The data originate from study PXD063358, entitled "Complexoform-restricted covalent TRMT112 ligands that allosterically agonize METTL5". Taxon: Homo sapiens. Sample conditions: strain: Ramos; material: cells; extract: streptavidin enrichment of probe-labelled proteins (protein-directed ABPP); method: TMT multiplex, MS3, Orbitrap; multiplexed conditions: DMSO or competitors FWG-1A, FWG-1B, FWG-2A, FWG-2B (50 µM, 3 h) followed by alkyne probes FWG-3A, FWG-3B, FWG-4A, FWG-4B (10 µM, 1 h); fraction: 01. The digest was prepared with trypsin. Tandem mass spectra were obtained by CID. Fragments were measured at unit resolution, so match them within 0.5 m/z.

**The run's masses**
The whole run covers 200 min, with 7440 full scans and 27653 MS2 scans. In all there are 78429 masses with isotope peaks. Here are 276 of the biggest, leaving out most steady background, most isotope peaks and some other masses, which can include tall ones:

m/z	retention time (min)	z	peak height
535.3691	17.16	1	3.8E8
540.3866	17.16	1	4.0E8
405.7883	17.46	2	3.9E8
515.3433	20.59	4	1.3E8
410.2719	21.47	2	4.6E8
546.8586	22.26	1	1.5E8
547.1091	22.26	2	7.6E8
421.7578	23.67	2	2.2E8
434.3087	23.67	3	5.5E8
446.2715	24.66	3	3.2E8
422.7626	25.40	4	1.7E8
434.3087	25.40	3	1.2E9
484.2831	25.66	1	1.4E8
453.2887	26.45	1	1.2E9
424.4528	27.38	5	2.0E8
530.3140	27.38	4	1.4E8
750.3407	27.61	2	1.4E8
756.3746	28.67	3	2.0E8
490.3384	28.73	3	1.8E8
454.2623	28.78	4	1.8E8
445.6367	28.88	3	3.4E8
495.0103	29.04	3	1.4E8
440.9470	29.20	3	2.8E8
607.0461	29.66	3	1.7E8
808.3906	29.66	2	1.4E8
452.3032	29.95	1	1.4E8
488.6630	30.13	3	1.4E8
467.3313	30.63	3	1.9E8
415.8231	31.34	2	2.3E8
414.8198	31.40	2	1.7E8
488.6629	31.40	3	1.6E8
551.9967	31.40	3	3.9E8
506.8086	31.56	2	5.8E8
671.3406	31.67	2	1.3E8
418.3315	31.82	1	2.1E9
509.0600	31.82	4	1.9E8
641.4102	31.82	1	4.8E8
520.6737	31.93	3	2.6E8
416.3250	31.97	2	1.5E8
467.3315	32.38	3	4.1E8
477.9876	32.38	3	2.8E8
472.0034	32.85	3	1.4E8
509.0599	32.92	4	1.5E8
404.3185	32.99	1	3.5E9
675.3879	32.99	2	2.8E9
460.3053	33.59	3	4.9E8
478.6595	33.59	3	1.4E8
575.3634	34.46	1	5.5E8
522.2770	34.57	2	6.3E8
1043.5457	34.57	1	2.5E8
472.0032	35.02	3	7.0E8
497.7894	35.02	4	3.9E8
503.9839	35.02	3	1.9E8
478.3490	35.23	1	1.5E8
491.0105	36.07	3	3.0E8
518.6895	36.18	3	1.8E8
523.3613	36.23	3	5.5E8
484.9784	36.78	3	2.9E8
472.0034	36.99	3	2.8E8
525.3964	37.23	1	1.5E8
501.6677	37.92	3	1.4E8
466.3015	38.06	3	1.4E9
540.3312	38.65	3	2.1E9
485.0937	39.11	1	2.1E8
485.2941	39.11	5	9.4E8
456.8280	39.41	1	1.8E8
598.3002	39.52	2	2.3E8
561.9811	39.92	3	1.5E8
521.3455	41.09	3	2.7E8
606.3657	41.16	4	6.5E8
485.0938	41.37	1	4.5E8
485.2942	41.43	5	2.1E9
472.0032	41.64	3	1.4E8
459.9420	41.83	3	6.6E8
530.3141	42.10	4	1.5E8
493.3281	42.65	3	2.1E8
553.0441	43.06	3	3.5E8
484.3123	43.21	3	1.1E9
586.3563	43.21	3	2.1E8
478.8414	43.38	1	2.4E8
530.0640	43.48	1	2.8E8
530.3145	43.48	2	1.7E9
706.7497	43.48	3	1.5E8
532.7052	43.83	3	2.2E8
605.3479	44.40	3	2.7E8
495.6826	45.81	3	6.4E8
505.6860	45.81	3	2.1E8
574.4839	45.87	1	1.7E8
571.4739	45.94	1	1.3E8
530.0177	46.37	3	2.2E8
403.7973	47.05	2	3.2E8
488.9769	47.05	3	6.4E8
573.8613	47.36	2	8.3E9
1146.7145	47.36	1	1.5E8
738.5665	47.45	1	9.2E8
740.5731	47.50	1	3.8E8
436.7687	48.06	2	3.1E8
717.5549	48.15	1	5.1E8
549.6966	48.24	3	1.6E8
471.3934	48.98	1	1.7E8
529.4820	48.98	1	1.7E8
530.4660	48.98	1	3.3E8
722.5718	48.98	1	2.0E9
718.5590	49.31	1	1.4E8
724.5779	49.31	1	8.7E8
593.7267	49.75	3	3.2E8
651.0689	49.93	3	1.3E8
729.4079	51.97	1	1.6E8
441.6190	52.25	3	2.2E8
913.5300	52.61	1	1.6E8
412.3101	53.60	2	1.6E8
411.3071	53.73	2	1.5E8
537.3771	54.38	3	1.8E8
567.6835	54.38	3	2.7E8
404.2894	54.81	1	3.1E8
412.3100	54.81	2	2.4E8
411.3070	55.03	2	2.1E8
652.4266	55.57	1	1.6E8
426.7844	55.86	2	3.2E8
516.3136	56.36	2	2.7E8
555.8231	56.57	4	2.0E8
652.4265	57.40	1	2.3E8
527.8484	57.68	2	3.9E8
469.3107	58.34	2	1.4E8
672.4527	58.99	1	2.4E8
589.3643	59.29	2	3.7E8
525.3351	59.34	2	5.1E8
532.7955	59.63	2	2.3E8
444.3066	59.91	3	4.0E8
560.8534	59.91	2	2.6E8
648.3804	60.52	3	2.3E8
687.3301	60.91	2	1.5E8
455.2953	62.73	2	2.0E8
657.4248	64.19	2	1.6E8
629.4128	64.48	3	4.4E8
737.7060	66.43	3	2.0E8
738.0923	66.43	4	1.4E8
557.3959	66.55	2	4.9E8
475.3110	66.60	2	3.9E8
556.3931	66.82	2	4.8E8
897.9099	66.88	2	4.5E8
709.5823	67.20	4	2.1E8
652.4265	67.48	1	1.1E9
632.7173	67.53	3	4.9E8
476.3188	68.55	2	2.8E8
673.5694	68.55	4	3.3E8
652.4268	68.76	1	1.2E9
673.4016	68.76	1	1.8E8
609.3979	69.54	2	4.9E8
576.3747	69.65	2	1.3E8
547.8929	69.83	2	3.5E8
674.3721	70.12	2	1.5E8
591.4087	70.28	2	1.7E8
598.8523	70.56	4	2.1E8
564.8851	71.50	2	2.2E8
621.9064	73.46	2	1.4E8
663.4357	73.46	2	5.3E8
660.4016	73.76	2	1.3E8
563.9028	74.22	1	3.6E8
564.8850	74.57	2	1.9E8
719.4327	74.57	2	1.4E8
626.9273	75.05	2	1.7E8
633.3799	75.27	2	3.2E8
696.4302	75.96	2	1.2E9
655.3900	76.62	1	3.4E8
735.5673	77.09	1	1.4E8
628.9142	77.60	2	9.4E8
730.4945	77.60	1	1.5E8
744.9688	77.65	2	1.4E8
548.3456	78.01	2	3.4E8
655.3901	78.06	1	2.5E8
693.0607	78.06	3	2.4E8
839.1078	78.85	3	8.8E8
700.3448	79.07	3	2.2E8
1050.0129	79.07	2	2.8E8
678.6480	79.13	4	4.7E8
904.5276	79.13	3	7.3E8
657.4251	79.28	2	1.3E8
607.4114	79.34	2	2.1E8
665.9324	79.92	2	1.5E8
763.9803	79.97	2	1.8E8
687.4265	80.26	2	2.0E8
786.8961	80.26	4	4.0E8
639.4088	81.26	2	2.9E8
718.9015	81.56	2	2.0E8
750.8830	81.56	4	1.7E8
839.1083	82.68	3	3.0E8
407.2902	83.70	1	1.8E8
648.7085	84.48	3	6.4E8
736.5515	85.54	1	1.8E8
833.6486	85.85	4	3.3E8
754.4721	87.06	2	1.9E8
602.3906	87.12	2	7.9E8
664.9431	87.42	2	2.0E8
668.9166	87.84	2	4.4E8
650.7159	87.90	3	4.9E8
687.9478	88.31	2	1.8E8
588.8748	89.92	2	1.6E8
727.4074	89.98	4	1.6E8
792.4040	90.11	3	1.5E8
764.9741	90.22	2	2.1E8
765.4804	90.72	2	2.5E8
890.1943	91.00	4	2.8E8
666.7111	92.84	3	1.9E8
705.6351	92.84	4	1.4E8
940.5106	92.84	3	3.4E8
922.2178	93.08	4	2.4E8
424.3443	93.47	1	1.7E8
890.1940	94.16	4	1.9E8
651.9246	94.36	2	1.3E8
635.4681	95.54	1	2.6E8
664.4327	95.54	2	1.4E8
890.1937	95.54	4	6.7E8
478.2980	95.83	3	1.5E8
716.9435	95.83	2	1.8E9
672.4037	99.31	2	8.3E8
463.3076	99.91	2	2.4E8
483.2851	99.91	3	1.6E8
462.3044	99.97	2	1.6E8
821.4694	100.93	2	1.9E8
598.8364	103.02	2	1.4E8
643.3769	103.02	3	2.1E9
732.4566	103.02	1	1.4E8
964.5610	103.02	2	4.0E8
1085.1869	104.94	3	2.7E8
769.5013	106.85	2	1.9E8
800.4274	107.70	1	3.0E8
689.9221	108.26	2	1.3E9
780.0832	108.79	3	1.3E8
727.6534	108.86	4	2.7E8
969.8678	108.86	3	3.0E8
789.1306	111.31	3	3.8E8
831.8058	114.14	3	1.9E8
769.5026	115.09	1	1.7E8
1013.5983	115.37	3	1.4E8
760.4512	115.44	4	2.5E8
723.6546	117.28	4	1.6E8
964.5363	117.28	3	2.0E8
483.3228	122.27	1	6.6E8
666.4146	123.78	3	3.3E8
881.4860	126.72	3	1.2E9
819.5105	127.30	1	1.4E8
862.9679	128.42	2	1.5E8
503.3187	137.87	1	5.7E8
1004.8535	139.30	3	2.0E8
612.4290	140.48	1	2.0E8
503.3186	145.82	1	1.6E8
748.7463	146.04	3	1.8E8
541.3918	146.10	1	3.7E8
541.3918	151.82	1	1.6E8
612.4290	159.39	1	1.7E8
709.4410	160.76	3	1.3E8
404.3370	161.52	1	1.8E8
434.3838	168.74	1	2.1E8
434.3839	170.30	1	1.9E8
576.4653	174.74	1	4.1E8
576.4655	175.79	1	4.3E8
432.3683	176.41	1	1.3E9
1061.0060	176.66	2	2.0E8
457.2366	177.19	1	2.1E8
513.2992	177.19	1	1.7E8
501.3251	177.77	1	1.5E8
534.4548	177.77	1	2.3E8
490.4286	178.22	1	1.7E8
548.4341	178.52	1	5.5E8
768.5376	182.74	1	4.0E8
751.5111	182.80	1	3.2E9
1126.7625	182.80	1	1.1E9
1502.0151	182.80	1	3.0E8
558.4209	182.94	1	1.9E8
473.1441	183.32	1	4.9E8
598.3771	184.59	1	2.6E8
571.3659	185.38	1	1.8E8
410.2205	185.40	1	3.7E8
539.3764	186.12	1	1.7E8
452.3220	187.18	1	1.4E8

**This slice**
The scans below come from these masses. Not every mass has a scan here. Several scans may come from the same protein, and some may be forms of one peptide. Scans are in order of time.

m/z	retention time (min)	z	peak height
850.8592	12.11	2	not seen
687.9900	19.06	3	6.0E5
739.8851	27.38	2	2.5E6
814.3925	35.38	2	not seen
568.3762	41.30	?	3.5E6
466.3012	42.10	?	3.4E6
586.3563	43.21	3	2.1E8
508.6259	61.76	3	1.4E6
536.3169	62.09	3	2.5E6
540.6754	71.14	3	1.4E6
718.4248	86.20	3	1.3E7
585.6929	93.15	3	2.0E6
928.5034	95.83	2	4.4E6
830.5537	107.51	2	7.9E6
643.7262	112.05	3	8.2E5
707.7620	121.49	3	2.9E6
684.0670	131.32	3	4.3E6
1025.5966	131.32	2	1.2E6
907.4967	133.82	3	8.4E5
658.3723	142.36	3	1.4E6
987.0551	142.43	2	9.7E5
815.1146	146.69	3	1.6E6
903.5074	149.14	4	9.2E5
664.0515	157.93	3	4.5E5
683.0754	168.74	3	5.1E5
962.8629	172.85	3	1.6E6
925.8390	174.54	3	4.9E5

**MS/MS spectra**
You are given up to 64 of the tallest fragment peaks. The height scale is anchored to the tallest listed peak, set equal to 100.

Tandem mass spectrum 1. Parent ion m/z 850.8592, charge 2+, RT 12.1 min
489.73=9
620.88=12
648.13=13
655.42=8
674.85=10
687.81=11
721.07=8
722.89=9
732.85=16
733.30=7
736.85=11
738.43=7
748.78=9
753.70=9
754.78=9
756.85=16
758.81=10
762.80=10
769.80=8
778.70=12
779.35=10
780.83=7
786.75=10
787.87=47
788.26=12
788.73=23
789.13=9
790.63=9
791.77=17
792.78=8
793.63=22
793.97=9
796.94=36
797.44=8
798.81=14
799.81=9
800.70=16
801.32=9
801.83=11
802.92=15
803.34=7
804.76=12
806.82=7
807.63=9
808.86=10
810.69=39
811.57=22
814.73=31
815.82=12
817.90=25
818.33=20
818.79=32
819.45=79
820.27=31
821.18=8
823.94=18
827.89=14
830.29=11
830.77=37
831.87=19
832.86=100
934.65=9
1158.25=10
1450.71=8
Best hit: no reliable match

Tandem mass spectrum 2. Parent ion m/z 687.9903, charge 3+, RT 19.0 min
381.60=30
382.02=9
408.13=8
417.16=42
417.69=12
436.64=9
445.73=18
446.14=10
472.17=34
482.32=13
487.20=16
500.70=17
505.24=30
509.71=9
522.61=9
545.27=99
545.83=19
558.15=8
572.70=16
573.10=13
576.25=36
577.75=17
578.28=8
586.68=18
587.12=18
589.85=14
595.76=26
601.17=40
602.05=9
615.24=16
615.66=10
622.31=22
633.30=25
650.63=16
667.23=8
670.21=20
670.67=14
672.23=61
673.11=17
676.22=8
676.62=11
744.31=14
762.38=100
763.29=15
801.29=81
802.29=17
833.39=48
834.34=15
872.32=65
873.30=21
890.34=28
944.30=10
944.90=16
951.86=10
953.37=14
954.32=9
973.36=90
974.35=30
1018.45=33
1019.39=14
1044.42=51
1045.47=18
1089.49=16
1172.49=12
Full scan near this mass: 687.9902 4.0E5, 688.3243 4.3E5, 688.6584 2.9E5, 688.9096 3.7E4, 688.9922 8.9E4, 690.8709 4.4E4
Best hit: (+304.21)-AEAGEAGQATAEAEC(+57.02)HR
How sure: 99%
Peak labels: y3 = 472.17, y4 = 601.17, y5 = 672.23, y6 = 801.29, y7 = 872.32, y8 = 973.36, y9 = 1044.42, y9++ = 522.61, y10 = 1172.49, b2 = 505.24, b3 = 576.25, b4 = 633.30, b5 = 762.38, b6 = 833.39, b7 = 890.34, b8 = 1018.45, b8++ = 509.71, b9 = 1089.49, b9++ = 545.27, b10++ = 595.76, b16++ = 944.90, b8-H2O++ = 500.70, b11-H2O++ = 622.31, y8++ or b2-H2O = 487.20, y11++ or b4-H2O = 615.24, b5-H2O or y14++ = 744.31, y4 isotope = 602.05, y5 isotope = 673.11, b5 isotope = 763.29, y6 isotope = 802.29, b6 isotope = 834.34, y7 isotope = 873.30, y8 isotope = 974.35, b8 isotope = 1019.39, y9 isotope = 1045.47

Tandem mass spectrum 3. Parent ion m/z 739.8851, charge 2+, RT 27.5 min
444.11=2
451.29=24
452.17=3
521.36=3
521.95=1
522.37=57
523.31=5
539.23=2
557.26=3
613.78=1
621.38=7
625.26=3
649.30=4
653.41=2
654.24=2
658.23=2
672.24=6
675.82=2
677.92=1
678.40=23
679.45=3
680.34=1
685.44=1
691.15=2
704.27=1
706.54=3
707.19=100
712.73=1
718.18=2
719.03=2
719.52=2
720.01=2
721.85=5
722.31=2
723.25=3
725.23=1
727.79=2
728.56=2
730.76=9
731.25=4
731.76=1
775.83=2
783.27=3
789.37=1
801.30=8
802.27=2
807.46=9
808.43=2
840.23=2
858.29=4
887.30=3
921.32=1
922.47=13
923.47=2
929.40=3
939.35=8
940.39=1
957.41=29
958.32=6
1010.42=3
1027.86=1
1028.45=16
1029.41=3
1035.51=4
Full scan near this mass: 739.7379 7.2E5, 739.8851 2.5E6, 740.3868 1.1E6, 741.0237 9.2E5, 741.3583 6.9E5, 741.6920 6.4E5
Best hit: AGGEELDEGVAK(+304.21)
How sure: 99%
Peak labels: y1 = 451.29, y2 = 522.37, y3 = 621.38, y4 = 678.40, y5 = 807.46, y6 = 922.47, y7 = 1035.51, b6 = 557.26, b7 = 672.24, b8 = 801.30, b9 = 858.29, b10 = 957.41, b11 = 1028.45, b7-H2O = 654.24, b8-H2O = 783.27, b10-H2O = 939.35, b11-H2O = 1010.42, a10 = 929.40, parent-H2O++ = 730.76, y1 isotope = 452.17, y2 isotope = 523.31, y4 isotope = 679.45, b8 isotope = 802.27, y5 isotope = 808.43, y6 isotope = 923.47, b10-H2O isotope = 940.39, b10 isotope = 958.32, b11 isotope = 1029.41

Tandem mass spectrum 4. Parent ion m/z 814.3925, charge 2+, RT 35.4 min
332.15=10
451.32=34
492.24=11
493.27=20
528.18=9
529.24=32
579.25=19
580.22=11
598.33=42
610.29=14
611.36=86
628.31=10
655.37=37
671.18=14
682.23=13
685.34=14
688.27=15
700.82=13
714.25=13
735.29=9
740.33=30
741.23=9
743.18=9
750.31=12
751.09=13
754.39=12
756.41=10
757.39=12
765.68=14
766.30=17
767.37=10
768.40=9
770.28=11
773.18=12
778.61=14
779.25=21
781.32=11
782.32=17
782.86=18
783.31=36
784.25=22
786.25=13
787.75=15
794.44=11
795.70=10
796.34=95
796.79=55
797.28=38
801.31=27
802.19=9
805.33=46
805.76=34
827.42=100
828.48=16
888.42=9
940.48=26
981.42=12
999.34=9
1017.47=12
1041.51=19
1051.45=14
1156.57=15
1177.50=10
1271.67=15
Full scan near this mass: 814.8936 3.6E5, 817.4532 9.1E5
Best hit: NLEDDTLSEC(+57.02)K(+304.21)
How sure: 99%
Peak labels: y1 = 451.32, y2 = 611.36, y3 = 740.33, y4 = 827.42, y5 = 940.48, y6 = 1041.51, y7 = 1156.57, y8 = 1271.67, y9++ = 700.82, y10++ = 757.39, b6 = 688.27, b7 = 801.31, b8 = 888.42, b9 = 1017.47, b10 = 1177.50, b6-NH3 = 671.18, b7-H2O = 783.31, b9-H2O = 999.34, parent-H2O++ = 805.33, y3 isotope = 741.23, b7-H2O isotope = 784.25, b7 isotope = 802.19, y4 isotope = 828.48

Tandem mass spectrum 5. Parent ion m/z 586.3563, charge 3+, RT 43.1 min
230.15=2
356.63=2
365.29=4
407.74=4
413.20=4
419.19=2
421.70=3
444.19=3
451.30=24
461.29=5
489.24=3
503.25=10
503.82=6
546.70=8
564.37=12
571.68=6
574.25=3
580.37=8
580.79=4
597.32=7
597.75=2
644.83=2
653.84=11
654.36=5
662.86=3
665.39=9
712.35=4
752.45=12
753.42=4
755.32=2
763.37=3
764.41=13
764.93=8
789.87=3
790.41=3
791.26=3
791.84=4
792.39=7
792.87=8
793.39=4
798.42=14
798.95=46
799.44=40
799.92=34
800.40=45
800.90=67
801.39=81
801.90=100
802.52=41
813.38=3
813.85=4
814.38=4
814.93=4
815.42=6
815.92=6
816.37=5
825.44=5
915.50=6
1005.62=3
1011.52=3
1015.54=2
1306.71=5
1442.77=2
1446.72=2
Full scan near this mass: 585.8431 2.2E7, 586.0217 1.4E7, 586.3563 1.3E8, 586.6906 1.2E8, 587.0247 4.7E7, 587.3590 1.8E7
Best hit: (+304.21)-RPGNIYSTLK(+304.21)
How sure: 99%
Peak labels: y1 = 451.30, y2 = 564.37, y3 = 665.39, y4 = 752.45, y5 = 915.50, b1 = 461.29, b4++ = 365.29, b5++ = 421.70, b6 = 1005.62, b6++ = 503.25, b7++ = 546.70, b9 = 1306.71, b9++ = 653.84, b4-NH3 = 712.35, y4 isotope = 753.42

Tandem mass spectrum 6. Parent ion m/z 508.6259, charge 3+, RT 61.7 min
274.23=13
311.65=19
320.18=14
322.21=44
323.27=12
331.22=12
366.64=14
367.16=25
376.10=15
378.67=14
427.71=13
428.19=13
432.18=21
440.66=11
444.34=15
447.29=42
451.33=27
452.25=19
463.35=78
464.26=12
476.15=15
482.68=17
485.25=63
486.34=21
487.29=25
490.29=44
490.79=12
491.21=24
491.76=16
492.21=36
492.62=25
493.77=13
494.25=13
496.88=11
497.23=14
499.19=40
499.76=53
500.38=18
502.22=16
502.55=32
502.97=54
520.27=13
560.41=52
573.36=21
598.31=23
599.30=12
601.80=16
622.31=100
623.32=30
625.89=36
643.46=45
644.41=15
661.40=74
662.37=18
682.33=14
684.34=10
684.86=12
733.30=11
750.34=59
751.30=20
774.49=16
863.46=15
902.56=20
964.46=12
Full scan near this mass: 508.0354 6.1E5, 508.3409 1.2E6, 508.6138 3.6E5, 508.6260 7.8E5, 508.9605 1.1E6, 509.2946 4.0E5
Best hit: (+304.21)-AAITLQHYFR
How sure: 99%
Peak labels: y2 = 322.21, y3 = 485.25, y4 = 622.31, y4++ = 311.65, y5 = 750.34, y6 = 863.46, y6++ = 432.18, y7 = 964.46, y7++ = 482.68, b2 = 447.29, b3 = 560.41, b4 = 661.40, b5 = 774.49, b6 = 902.56, b7++ = 520.27, b8++ = 601.80, parent-H2O+++ = 502.97, y3 isotope = 486.34, y4 isotope = 623.32, b4 isotope = 662.37, y5 isotope = 751.30

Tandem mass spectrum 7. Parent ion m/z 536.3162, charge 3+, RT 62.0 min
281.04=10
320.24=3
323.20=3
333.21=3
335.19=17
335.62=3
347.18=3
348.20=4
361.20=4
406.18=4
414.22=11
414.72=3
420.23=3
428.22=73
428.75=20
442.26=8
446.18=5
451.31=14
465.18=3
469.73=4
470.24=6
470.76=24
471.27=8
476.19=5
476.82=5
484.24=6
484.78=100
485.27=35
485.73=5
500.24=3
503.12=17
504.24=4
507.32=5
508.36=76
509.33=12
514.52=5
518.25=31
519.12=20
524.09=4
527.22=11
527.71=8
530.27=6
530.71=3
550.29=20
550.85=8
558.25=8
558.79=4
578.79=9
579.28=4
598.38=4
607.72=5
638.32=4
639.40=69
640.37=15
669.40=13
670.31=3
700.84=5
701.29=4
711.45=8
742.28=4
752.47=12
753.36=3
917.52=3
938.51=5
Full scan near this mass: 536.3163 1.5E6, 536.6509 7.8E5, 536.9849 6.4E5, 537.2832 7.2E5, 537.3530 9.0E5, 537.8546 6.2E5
Best hit: (+304.21)-HVQWLMGK(+304.21)
How sure: 99%
Peak labels: y1 = 451.31, y2 = 508.36, y3 = 639.40, y4 = 752.47, y5 = 938.51, y5++ = 469.73, b1 = 442.26, b3 = 669.40, b3++ = 335.19, b4++ = 428.22, b5++ = 484.78, b6++ = 550.29, b7++ = 578.79, a1 = 414.22, y2 isotope = 509.33, y3 isotope = 640.37, b3 isotope = 670.31, y4 isotope = 753.36

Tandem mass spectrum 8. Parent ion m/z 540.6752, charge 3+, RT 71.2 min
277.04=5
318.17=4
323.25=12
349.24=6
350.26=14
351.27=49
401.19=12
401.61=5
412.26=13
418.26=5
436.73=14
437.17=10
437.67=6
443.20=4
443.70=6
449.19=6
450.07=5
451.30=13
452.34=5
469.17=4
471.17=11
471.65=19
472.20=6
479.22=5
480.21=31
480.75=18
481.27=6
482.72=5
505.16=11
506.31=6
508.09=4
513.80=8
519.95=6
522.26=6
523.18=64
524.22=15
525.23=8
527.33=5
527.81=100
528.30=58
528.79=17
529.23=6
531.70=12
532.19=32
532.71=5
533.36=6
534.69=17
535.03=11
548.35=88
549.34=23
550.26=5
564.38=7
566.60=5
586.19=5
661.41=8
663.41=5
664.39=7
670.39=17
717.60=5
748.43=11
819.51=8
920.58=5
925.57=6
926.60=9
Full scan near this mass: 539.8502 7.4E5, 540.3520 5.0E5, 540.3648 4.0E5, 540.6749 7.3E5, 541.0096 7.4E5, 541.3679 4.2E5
Best hit: (+304.21)-FVIHASLPK(+304.21)
How sure: 99%
Peak labels: y1 = 451.30, y2 = 548.35, y3 = 661.41, y4 = 748.43, y5 = 819.51, b3 = 664.39, b4++ = 401.19, b5++ = 436.73, b6++ = 480.21, b6-H2O++ = 471.17, b7-H2O++ = 527.81, a2 = 523.18, parent-H2O+++ = 534.69, y2 isotope = 549.34

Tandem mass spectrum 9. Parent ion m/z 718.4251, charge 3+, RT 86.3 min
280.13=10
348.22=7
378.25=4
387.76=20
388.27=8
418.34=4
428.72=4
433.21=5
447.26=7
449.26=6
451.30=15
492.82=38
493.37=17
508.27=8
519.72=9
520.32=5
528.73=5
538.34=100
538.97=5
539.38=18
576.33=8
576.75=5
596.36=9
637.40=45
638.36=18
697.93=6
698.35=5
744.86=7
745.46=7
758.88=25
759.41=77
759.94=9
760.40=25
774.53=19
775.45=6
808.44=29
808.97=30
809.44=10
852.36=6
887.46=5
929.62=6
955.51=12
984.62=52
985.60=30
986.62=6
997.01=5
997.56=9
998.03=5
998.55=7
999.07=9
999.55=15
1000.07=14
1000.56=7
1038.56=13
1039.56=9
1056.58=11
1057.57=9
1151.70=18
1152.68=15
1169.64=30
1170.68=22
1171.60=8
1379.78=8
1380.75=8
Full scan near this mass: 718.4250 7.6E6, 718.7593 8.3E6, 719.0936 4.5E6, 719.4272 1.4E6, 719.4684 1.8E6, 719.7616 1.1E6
Best hit: (+304.21)-QYYPVTIPLHVSK(+304.21)
How sure: 99%
Peak labels: y1 = 451.30, y2 = 538.34, y3 = 637.40, y4 = 774.53, y4++ = 387.76, y5 = 887.46, y6 = 984.62, y6++ = 492.82, y10++ = 697.93, b2 = 596.36, b3 = 759.41, b4++ = 428.72, b5 = 955.51, b6 = 1056.58, b6++ = 528.73, b7 = 1169.64, b9 = 1379.78, b10++ = 758.88, b11++ = 808.44, b6-H2O = 1038.56, b7-H2O++ = 576.33, y3 isotope = 638.36, y4 isotope = 775.45, y6 isotope = 985.60, b6-H2O isotope = 1039.56, b6 isotope = 1057.57, b7 isotope = 1170.68, b9 isotope = 1380.75

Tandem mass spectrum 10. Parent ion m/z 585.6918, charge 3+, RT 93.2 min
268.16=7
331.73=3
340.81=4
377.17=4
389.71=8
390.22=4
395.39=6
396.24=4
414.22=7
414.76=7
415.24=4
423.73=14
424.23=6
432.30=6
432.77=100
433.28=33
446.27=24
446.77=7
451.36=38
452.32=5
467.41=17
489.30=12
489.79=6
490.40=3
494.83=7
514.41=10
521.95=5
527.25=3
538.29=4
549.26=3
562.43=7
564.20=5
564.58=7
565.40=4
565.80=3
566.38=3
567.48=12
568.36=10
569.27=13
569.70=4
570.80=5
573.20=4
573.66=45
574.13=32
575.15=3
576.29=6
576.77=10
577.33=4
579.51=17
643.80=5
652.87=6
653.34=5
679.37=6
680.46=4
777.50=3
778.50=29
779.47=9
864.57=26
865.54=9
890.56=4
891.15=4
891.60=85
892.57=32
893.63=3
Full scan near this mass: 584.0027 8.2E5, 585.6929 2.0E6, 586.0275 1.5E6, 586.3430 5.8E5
Best hit: (+304.21)-NLFVLPSTQK(+304.21)
How sure: 99%
Peak labels: y1 = 451.36, y2 = 579.51, y5 = 864.57, y5++ = 432.77, y6++ = 489.30, b3 = 679.37, b4 = 778.50, b5 = 891.60, b5++ = 446.27, b6++ = 494.83, b9++ = 652.87, y2-NH3 = 562.43, b2-H2O = 514.41, y1 isotope = 452.32, b4 isotope = 779.47, y5 isotope = 865.54, b5 isotope = 892.57

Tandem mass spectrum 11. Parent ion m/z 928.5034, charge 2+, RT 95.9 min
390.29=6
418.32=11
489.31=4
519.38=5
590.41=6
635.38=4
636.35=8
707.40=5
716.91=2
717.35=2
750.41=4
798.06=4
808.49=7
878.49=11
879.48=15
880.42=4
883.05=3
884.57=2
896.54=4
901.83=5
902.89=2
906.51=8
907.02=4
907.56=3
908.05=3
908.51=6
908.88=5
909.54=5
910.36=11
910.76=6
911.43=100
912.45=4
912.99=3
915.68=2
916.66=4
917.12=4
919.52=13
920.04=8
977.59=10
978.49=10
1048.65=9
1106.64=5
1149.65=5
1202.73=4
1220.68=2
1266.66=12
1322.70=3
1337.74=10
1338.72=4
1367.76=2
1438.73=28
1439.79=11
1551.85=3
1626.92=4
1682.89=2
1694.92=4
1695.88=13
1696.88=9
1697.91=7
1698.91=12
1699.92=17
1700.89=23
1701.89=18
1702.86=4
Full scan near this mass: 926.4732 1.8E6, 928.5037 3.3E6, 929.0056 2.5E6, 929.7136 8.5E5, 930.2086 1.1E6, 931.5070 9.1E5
Best hit: (+304.21)-LTAC(+57.02)QVATAFNLSR
How sure: 99%
Peak labels: y4 = 489.31, y5 = 636.35, y6 = 707.40, y7 = 808.49, y8 = 879.48, y10 = 1106.64, y11 = 1266.66, y12 = 1337.74, y13 = 1438.73, b1 = 418.32, b2 = 519.38, b3 = 590.41, b4 = 750.41, b5 = 878.49, b6 = 977.59, b7 = 1048.65, b8 = 1149.65, b9 = 1220.68, b10 = 1367.76, b9-H2O = 1202.73, a1 = 390.29, parent-H2O++ = 919.52, y8 isotope = 880.42, y12 isotope = 1338.72, y13 isotope = 1439.79

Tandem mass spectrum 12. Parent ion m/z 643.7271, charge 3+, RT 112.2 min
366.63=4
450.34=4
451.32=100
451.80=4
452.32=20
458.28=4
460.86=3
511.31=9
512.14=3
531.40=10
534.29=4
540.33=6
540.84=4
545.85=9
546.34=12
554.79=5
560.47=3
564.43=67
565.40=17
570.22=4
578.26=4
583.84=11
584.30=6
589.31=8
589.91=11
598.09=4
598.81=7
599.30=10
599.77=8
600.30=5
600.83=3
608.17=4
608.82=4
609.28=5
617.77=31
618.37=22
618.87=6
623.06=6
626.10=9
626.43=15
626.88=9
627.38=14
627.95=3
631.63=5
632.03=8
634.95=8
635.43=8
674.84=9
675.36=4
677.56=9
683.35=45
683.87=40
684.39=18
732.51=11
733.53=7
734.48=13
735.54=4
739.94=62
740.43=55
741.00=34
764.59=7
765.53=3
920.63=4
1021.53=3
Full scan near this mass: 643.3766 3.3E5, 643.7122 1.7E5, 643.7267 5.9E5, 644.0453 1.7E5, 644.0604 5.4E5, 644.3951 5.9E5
Best hit: (+304.21)-GANIFLTSSGLIK(+304.21)
How sure: 99%
Peak labels: y1 = 451.32, y2 = 564.43, y3 = 677.56, y4 = 734.48, y9++ = 635.43, b6 = 920.63, b6++ = 460.86, b7 = 1021.53, b7++ = 511.31, b11++ = 683.35, b12++ = 739.94, b8-H2O++ = 545.85, b10-H2O++ = 617.77, y2 isotope = 565.40, y4 isotope = 735.54

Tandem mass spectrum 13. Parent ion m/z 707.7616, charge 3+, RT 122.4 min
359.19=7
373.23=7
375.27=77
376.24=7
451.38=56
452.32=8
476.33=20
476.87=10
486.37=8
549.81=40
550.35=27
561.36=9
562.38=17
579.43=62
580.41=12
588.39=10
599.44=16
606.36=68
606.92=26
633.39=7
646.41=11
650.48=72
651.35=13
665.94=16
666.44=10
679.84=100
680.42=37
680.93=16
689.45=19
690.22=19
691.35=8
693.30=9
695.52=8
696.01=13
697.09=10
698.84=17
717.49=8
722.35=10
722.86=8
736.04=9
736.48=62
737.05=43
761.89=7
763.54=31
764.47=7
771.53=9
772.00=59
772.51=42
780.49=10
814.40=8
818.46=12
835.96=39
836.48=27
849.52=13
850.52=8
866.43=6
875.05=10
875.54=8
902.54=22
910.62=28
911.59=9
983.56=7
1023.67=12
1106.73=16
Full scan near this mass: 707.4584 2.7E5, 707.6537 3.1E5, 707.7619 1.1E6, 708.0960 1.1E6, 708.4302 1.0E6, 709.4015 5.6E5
Best hit: (+304.21)-GLLPEHFLFLAQK(+304.21)
How sure: 90%
Peak labels: y1 = 451.38, y2 = 579.43, y3 = 650.48, y4 = 763.54, y5 = 910.62, y6 = 1023.67, b3 = 588.39, b5 = 814.40, b6++ = 476.33, b7++ = 549.81, b8++ = 606.36, b9++ = 679.84, b10++ = 736.48, b11++ = 772.00, b12++ = 835.96, y2-NH3 = 562.38, y3-NH3 = 633.39, y1 isotope = 452.32, y2 isotope = 580.41, y3 isotope = 651.35, y4 isotope = 764.47, y5 isotope = 911.59

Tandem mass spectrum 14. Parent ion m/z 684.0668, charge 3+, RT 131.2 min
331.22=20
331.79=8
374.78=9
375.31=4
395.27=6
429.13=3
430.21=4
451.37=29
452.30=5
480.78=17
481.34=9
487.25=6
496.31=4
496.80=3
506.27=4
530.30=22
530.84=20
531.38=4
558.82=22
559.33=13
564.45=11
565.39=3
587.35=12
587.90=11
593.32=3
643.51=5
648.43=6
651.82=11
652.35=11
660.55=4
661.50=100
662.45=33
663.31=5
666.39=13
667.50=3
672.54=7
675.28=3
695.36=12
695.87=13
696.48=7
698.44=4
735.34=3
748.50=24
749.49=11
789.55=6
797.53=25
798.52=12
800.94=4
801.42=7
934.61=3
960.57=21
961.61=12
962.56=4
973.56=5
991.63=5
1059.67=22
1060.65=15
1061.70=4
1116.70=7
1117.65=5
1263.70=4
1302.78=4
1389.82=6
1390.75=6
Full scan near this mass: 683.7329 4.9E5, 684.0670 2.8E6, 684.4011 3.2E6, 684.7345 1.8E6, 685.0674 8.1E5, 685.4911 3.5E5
Best hit: (+304.21)-VFFVYVGGESPLK(+304.21)
How sure: 99%
Peak labels: y1 = 451.37, y2 = 564.45, y3 = 661.50, y3++ = 331.22, y4 = 748.50, y4++ = 374.78, y6 = 934.61, y7 = 991.63, y7++ = 496.31, b3 = 698.44, b4 = 797.53, b5 = 960.57, b5++ = 480.78, b6 = 1059.67, b6++ = 530.30, b7 = 1116.70, b7++ = 558.82, b8++ = 587.35, b9 = 1302.78, b9++ = 651.82, b10 = 1389.82, b10++ = 695.87, y7-H2O = 973.56, y1 isotope = 452.30, y2 isotope = 565.39, y3 isotope = 662.45, y4 isotope = 749.49, b4 isotope = 798.52, b5 isotope = 961.61, b6 isotope = 1060.65, b7 isotope = 1117.65, b10 isotope = 1390.75

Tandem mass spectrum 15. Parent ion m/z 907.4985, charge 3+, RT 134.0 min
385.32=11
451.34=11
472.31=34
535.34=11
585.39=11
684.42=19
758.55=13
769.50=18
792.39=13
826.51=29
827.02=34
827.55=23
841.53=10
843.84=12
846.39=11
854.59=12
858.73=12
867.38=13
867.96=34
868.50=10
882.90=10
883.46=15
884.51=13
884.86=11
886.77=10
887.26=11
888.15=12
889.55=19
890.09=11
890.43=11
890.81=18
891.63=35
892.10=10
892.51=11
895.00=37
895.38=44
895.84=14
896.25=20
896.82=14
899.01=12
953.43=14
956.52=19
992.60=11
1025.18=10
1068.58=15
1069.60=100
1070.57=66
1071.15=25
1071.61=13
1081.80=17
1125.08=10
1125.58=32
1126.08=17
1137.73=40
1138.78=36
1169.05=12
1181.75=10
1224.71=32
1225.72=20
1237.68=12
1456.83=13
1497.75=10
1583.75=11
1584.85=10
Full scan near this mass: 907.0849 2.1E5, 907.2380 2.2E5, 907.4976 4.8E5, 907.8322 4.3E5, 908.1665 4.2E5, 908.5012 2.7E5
Best hit: (+304.21)-SLC(+57.02)YQLPAC(+57.02)VSPGVTVVISPLR
How sure: 90%
Peak labels: y3 = 385.32, y4 = 472.31, y5 = 585.39, y6 = 684.42, y11 = 1137.73, y12 = 1224.71, y16++ = 826.51, y17++ = 883.46, b5 = 956.52, b6 = 1069.60, b8 = 1237.68, b11 = 1583.75, b11++ = 792.39, b17++ = 1068.58, b18++ = 1125.58, b6 isotope = 1070.57, y11 isotope = 1138.78, y12 isotope = 1225.72, b11 isotope = 1584.85

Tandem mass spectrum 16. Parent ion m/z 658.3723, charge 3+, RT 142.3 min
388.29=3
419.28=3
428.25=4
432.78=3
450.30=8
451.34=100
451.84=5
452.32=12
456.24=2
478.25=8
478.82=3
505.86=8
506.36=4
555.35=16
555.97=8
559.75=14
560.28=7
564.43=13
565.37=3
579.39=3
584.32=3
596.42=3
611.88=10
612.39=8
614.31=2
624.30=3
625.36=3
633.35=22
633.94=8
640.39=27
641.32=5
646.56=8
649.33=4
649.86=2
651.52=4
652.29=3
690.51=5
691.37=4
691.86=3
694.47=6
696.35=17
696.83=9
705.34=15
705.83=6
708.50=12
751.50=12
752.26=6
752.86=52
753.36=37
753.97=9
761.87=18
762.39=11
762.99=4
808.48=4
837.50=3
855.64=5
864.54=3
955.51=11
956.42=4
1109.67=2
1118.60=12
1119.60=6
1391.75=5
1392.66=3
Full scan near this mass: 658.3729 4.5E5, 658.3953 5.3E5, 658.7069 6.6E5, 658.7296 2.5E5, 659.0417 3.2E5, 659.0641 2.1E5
Best hit: (+304.21)-LFENFYFGSLK(+304.21)
How sure: 99%
Peak labels: y1 = 451.34, y2 = 564.43, y3 = 651.52, y4 = 708.50, y5 = 855.64, y5++ = 428.25, y8++ = 640.39, b3 = 694.47, b4 = 808.48, b5 = 955.51, b5++ = 478.25, b6 = 1118.60, b6++ = 559.75, b10++ = 761.87, y4-H2O = 690.51, y5-H2O = 837.50, b7-H2O++ = 624.30, b10-H2O++ = 752.86, b7++ or y3-H2O = 633.35, b9++ or y9++ = 705.34, b5 isotope = 956.42, b6 isotope = 1119.60

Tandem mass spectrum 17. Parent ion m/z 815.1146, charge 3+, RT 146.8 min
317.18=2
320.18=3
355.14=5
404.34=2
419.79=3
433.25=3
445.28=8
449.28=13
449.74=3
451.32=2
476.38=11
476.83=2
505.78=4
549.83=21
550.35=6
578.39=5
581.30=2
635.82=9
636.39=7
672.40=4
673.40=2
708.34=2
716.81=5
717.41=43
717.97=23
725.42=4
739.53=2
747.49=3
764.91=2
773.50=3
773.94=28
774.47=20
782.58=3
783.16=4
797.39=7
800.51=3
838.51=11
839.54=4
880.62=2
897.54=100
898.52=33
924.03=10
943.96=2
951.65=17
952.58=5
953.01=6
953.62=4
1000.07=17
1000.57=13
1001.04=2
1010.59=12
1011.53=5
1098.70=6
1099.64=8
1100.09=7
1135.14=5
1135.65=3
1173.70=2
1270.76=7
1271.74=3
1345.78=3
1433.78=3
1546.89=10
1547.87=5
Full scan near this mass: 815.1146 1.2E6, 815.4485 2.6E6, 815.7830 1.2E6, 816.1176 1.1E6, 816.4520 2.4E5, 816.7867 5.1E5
Best hit: (+304.21)-VSYALLFGDYLPQNIQAAR
How sure: 99%
Peak labels: y3 = 317.18, y4 = 445.28, y6 = 672.40, y7 = 800.51, y8 = 897.54, y8++ = 449.28, y9 = 1010.59, y9++ = 505.78, y10 = 1173.70, y12 = 1345.78, b1 = 404.34, b4 = 725.42, b5 = 838.51, b6 = 951.65, b6++ = 476.38, b7 = 1098.70, b7++ = 549.83, b9 = 1270.76, b10 = 1433.78, b10++ = 717.41, b11 = 1546.89, b11++ = 773.94, b15++ = 1000.07, b17++ = 1099.64, b18++ = 1135.14, b9++ or y11-H2O++ = 635.82, b5 isotope = 839.54, y8 isotope = 898.52, b6 isotope = 952.58, b9 isotope = 1271.74, b11 isotope = 1547.87

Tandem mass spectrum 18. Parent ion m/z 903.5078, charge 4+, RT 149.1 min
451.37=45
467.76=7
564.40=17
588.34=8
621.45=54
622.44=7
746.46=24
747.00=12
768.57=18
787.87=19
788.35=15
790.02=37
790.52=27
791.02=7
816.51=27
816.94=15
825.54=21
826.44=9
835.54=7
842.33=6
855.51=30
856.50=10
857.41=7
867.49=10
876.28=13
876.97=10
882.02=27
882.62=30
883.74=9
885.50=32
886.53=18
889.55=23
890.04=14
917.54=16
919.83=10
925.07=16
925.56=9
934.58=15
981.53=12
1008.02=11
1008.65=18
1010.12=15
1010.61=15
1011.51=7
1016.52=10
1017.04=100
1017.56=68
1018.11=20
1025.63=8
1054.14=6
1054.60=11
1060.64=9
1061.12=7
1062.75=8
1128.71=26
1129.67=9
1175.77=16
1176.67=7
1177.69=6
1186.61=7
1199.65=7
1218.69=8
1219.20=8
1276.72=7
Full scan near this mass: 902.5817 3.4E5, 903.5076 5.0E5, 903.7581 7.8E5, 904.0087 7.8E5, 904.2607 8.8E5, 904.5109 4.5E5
Best hit: (+304.21)-GGPFTAVQITNTTGLAQAPGLASQGISFGIK(+304.21)
How sure: 99%
Peak labels: y1 = 451.37, y2 = 564.40, y3 = 621.45, y4 = 768.57, y5 = 855.51, y7 = 1025.63, y13++ = 790.02, y15++ = 889.55, y16++ = 925.07, y18++ = 1010.12, y19++ = 1060.64, y22++ = 1218.69, b6 = 835.54, b7 = 934.58, b7++ = 467.76, b8 = 1062.75, b9 = 1175.77, b10 = 1276.72, b15++ = 882.02, b16++ = 917.54, b18++ = 1017.04, b5-H2O or b12++ = 746.46, y14++ or b14++ = 825.54, b17++ or y17++ = 981.53, y3 isotope = 622.44, y5 isotope = 856.50, b9 isotope = 1176.67

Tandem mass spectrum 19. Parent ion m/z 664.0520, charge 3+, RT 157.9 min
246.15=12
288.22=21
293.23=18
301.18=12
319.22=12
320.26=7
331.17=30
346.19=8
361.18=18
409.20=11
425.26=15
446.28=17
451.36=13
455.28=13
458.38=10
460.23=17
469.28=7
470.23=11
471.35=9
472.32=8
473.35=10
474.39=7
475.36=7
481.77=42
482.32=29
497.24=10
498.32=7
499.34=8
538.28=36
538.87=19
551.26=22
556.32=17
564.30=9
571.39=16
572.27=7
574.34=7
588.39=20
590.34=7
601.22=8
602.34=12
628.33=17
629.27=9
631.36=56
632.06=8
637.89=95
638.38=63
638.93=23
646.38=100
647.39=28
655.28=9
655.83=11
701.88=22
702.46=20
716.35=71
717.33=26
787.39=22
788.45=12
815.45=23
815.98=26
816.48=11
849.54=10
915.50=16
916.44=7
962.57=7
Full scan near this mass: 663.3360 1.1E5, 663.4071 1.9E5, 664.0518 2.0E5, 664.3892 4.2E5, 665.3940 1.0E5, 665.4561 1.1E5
Best hit: (+304.21)-GLVQFLLQAGAQVDAR
How sure: 99%
Peak labels: y2 = 246.15, y3 = 361.18, y4 = 460.23, y5 = 588.39, y7 = 716.35, y8 = 787.39, y9 = 915.50, y9++ = 458.38, y11++ = 571.39, b2 = 475.36, b3 = 574.34, b4 = 702.46, b5 = 849.54, b6 = 962.57, b6++ = 481.77, b8++ = 602.34, b9++ = 637.89, b11++ = 701.88, b13++ = 815.98, y7 isotope = 717.33, y8 isotope = 788.45, y9 isotope = 916.44

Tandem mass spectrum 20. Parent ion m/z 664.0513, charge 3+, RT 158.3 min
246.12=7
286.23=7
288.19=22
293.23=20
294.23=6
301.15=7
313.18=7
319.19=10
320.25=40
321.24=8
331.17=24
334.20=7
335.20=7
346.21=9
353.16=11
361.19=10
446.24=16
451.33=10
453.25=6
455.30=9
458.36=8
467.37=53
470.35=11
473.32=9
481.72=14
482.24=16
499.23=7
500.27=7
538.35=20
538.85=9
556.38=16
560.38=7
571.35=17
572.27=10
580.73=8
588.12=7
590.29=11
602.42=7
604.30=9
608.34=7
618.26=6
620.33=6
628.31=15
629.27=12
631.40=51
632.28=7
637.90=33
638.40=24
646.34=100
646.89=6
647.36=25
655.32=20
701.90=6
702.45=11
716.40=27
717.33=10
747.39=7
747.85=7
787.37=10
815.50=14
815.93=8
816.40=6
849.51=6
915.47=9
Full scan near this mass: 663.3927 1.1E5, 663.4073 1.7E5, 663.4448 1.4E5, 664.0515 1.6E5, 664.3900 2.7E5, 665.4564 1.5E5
The same precursor as scan 19 and at about the same time. Shared peaks include that scan's b8++, b9++, b11++, y2, y3, y7, y8 and y9.
Best hit: (+304.21)-GLVQFLLQAGAQVDAR
How sure: 90%
Peak labels: y2 = 246.12, y3 = 361.19, y7 = 716.40, y8 = 787.37, y9 = 915.47, b4 = 702.45, b5 = 849.51, b8++ = 602.42, b9++ = 637.90, b11++ = 701.90, b3-H2O = 556.38, a1 = 334.20, y11++ or y5-NH3 = 571.35, y7 isotope = 717.33

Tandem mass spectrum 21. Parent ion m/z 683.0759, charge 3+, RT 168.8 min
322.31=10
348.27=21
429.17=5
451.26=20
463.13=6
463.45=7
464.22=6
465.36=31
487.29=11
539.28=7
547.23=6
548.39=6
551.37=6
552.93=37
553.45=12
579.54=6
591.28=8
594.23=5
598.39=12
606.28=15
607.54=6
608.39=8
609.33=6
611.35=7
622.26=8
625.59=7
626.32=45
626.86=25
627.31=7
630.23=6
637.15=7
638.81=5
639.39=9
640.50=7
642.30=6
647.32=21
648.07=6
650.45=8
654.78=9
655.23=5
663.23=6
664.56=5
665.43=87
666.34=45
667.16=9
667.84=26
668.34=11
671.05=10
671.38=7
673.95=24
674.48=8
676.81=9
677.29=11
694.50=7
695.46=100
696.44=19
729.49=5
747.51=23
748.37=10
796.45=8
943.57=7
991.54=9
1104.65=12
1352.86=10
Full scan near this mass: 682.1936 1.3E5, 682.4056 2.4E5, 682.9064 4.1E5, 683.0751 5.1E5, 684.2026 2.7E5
Best hit: (+304.21)-EVTLPFLFTPFK(+304.21)
How sure: 99%
Peak labels: y1 = 451.26, y2 = 598.39, y3 = 695.46, y3++ = 348.27, y4 = 796.45, y5 = 943.57, b4 = 747.51, b6 = 991.54, b7 = 1104.65, b7++ = 552.93, b8++ = 626.32, b9 = 1352.86, b9++ = 676.81, b4-H2O = 729.49, b6-H2O++ = 487.29, b9-H2O++ = 667.84, y3 isotope = 696.44, b4 isotope = 748.37

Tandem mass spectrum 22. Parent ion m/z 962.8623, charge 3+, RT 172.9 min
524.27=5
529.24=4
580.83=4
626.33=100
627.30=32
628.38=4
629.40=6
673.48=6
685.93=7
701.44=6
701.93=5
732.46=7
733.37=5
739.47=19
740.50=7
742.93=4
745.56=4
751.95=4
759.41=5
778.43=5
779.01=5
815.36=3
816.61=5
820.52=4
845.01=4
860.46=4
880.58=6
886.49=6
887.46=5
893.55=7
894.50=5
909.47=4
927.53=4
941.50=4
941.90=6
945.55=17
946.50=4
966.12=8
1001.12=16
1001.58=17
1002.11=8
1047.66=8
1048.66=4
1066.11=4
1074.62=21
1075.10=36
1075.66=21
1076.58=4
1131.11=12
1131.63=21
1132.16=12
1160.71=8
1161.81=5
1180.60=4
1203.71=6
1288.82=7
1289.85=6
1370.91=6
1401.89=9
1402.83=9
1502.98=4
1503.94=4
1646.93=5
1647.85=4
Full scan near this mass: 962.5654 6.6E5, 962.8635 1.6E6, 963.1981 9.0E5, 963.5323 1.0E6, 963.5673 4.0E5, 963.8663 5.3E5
Best hit: (+304.21)-AALIM(+15.99)QVLQLTADQIAM(+15.99)LPPEQR
How sure: 99%
Peak labels: y4 = 529.24, y5 = 626.33, y6 = 739.47, y7 = 886.49, b4 = 673.48, b5 = 820.52, b7 = 1047.66, b8 = 1160.71, b9 = 1288.82, b10 = 1401.89, b11 = 1502.98, b11++ = 751.95, b13++ = 845.01, b16++ = 1001.12, b17++ = 1074.62, b18++ = 1131.11, y10-H2O = 1180.60, y5 isotope = 627.30, y6 isotope = 740.50, b7 isotope = 1048.66, b8 isotope = 1161.81, b9 isotope = 1289.85, b10 isotope = 1402.83, b11 isotope = 1503.94

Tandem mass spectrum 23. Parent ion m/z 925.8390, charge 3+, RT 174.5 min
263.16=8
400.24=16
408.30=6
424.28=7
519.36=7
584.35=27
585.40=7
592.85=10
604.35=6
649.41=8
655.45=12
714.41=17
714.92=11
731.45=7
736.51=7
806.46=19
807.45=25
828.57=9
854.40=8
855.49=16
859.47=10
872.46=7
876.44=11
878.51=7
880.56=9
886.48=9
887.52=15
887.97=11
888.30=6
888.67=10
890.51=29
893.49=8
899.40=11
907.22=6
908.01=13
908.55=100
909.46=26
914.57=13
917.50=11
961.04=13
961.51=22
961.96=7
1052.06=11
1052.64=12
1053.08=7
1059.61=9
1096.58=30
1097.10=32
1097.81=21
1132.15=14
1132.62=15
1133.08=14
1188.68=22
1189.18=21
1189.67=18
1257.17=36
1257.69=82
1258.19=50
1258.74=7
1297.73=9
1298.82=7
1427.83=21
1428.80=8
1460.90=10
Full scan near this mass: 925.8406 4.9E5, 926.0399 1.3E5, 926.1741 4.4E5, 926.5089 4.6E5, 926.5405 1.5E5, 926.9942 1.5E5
Best hit: (+304.21)-DLPAQLLELYQQGFSLAALHPF
How sure: 90%
Peak labels: y2 = 263.16, y3 = 400.24, y5 = 584.35, y6 = 655.45, y8 = 855.49, y10 = 1059.61, y16++ = 917.50, b9 = 1297.73, b10 = 1460.90, b12++ = 859.47, b13++ = 887.52, b14++ = 961.51, b17++ = 1096.58, b18++ = 1132.15, b19++ = 1188.68, b20++ = 1257.69, y16-H2O++ = 908.55, b13-H2O++ = 878.51, b16-H2O++ = 1052.06, a6 = 914.57, y12-H2O++ or b9++ = 649.41, y5 isotope = 585.40, b9 isotope = 1298.82

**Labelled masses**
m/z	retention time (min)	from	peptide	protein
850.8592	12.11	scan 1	unlabelled	-
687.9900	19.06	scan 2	(+304.21)-AEAGEAGQATAEAEC(+57.02)HR	ASMTL
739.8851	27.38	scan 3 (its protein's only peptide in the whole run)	AGGEELDEGVAK(+304.21)	LRRFIP1 (rests on one peptide)
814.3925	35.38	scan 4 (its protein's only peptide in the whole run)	NLEDDTLSEC(+57.02)K(+304.21)	ZNF638 (rests on one peptide)
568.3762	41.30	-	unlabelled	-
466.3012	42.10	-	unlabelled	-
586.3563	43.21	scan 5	(+304.21)-RPGNIYSTLK(+304.21)	RFTN1
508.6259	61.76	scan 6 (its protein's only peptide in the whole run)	(+304.21)-AAITLQHYFR	ASPM (rests on one peptide)
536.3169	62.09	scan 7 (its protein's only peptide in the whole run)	(+304.21)-HVQWLMGK(+304.21)	TEDC1 (rests on one peptide)
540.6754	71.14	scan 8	(+304.21)-FVIHASLPK(+304.21)	BLM
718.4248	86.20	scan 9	(+304.21)-QYYPVTIPLHVSK(+304.21)	RFTN1
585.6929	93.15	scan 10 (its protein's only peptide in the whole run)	(+304.21)-NLFVLPSTQK(+304.21)	LAX1 (rests on one peptide)
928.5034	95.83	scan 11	(+304.21)-LTAC(+57.02)QVATAFNLSR	ASMTL
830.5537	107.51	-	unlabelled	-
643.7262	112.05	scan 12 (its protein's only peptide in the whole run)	(+304.21)-GANIFLTSSGLIK(+304.21)	MAP3K4 (rests on one peptide)
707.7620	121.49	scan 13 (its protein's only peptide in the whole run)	(+304.21)-GLLPEHFLFLAQK(+304.21)	STAT6 (rests on one peptide)
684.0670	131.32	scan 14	(+304.21)-VFFVYVGGESPLK(+304.21)	TMX3
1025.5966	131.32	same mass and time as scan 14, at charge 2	(+304.21)-VFFVYVGGESPLK(+304.21)	TMX3
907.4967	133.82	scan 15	(+304.21)-SLC(+57.02)YQLPAC(+57.02)VSPGVTVVISPLR	BLM
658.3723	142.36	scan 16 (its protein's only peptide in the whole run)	(+304.21)-LFENFYFGSLK(+304.21)	ASCC1 (rests on one peptide)
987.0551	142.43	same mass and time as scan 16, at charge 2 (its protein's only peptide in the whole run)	(+304.21)-LFENFYFGSLK(+304.21)	ASCC1 (rests on one peptide)
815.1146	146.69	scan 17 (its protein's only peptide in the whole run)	(+304.21)-VSYALLFGDYLPQNIQAAR	SEL1L (rests on one peptide)
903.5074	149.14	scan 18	(+304.21)-GGPFTAVQITNTTGLAQAPGLASQGISFGIK(+304.21)	GPATCH8
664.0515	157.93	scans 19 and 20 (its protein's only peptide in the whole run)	(+304.21)-GLVQFLLQAGAQVDAR	NFKBIE (rests on one peptide)
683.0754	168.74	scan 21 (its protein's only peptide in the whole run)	(+304.21)-EVTLPFLFTPFK(+304.21)	PIGN (rests on one peptide)
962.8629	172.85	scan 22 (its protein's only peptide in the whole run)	(+304.21)-AALIM(+15.99)QVLQLTADQIAM(+15.99)LPPEQR	CSTF2T (or a close relative) (rests on one peptide)
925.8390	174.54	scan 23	(+304.21)-DLPAQLLELYQQGFSLAALHPF	RFTN1

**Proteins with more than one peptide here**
- Scans 2 and 11: 2 peptides of Probable bifunctional dTTP/UTP pyrophosphatase/methyltransferase protein (ASMTL, O95671). These scans cover residues 260-276 and 438-451 of its 621 residues.
- Scans 5, 9 and 23: 3 peptides of Raftlin (RFTN1, Q14699). These scans cover residues 15-24, 64-85 and 294-306 of its 578 residues.
- Scans 8 and 15: 2 peptides of RecQ-like DNA helicase BLM (BLM, P54132). These scans cover residues 696-717 and 960-968 of its 1417 residues.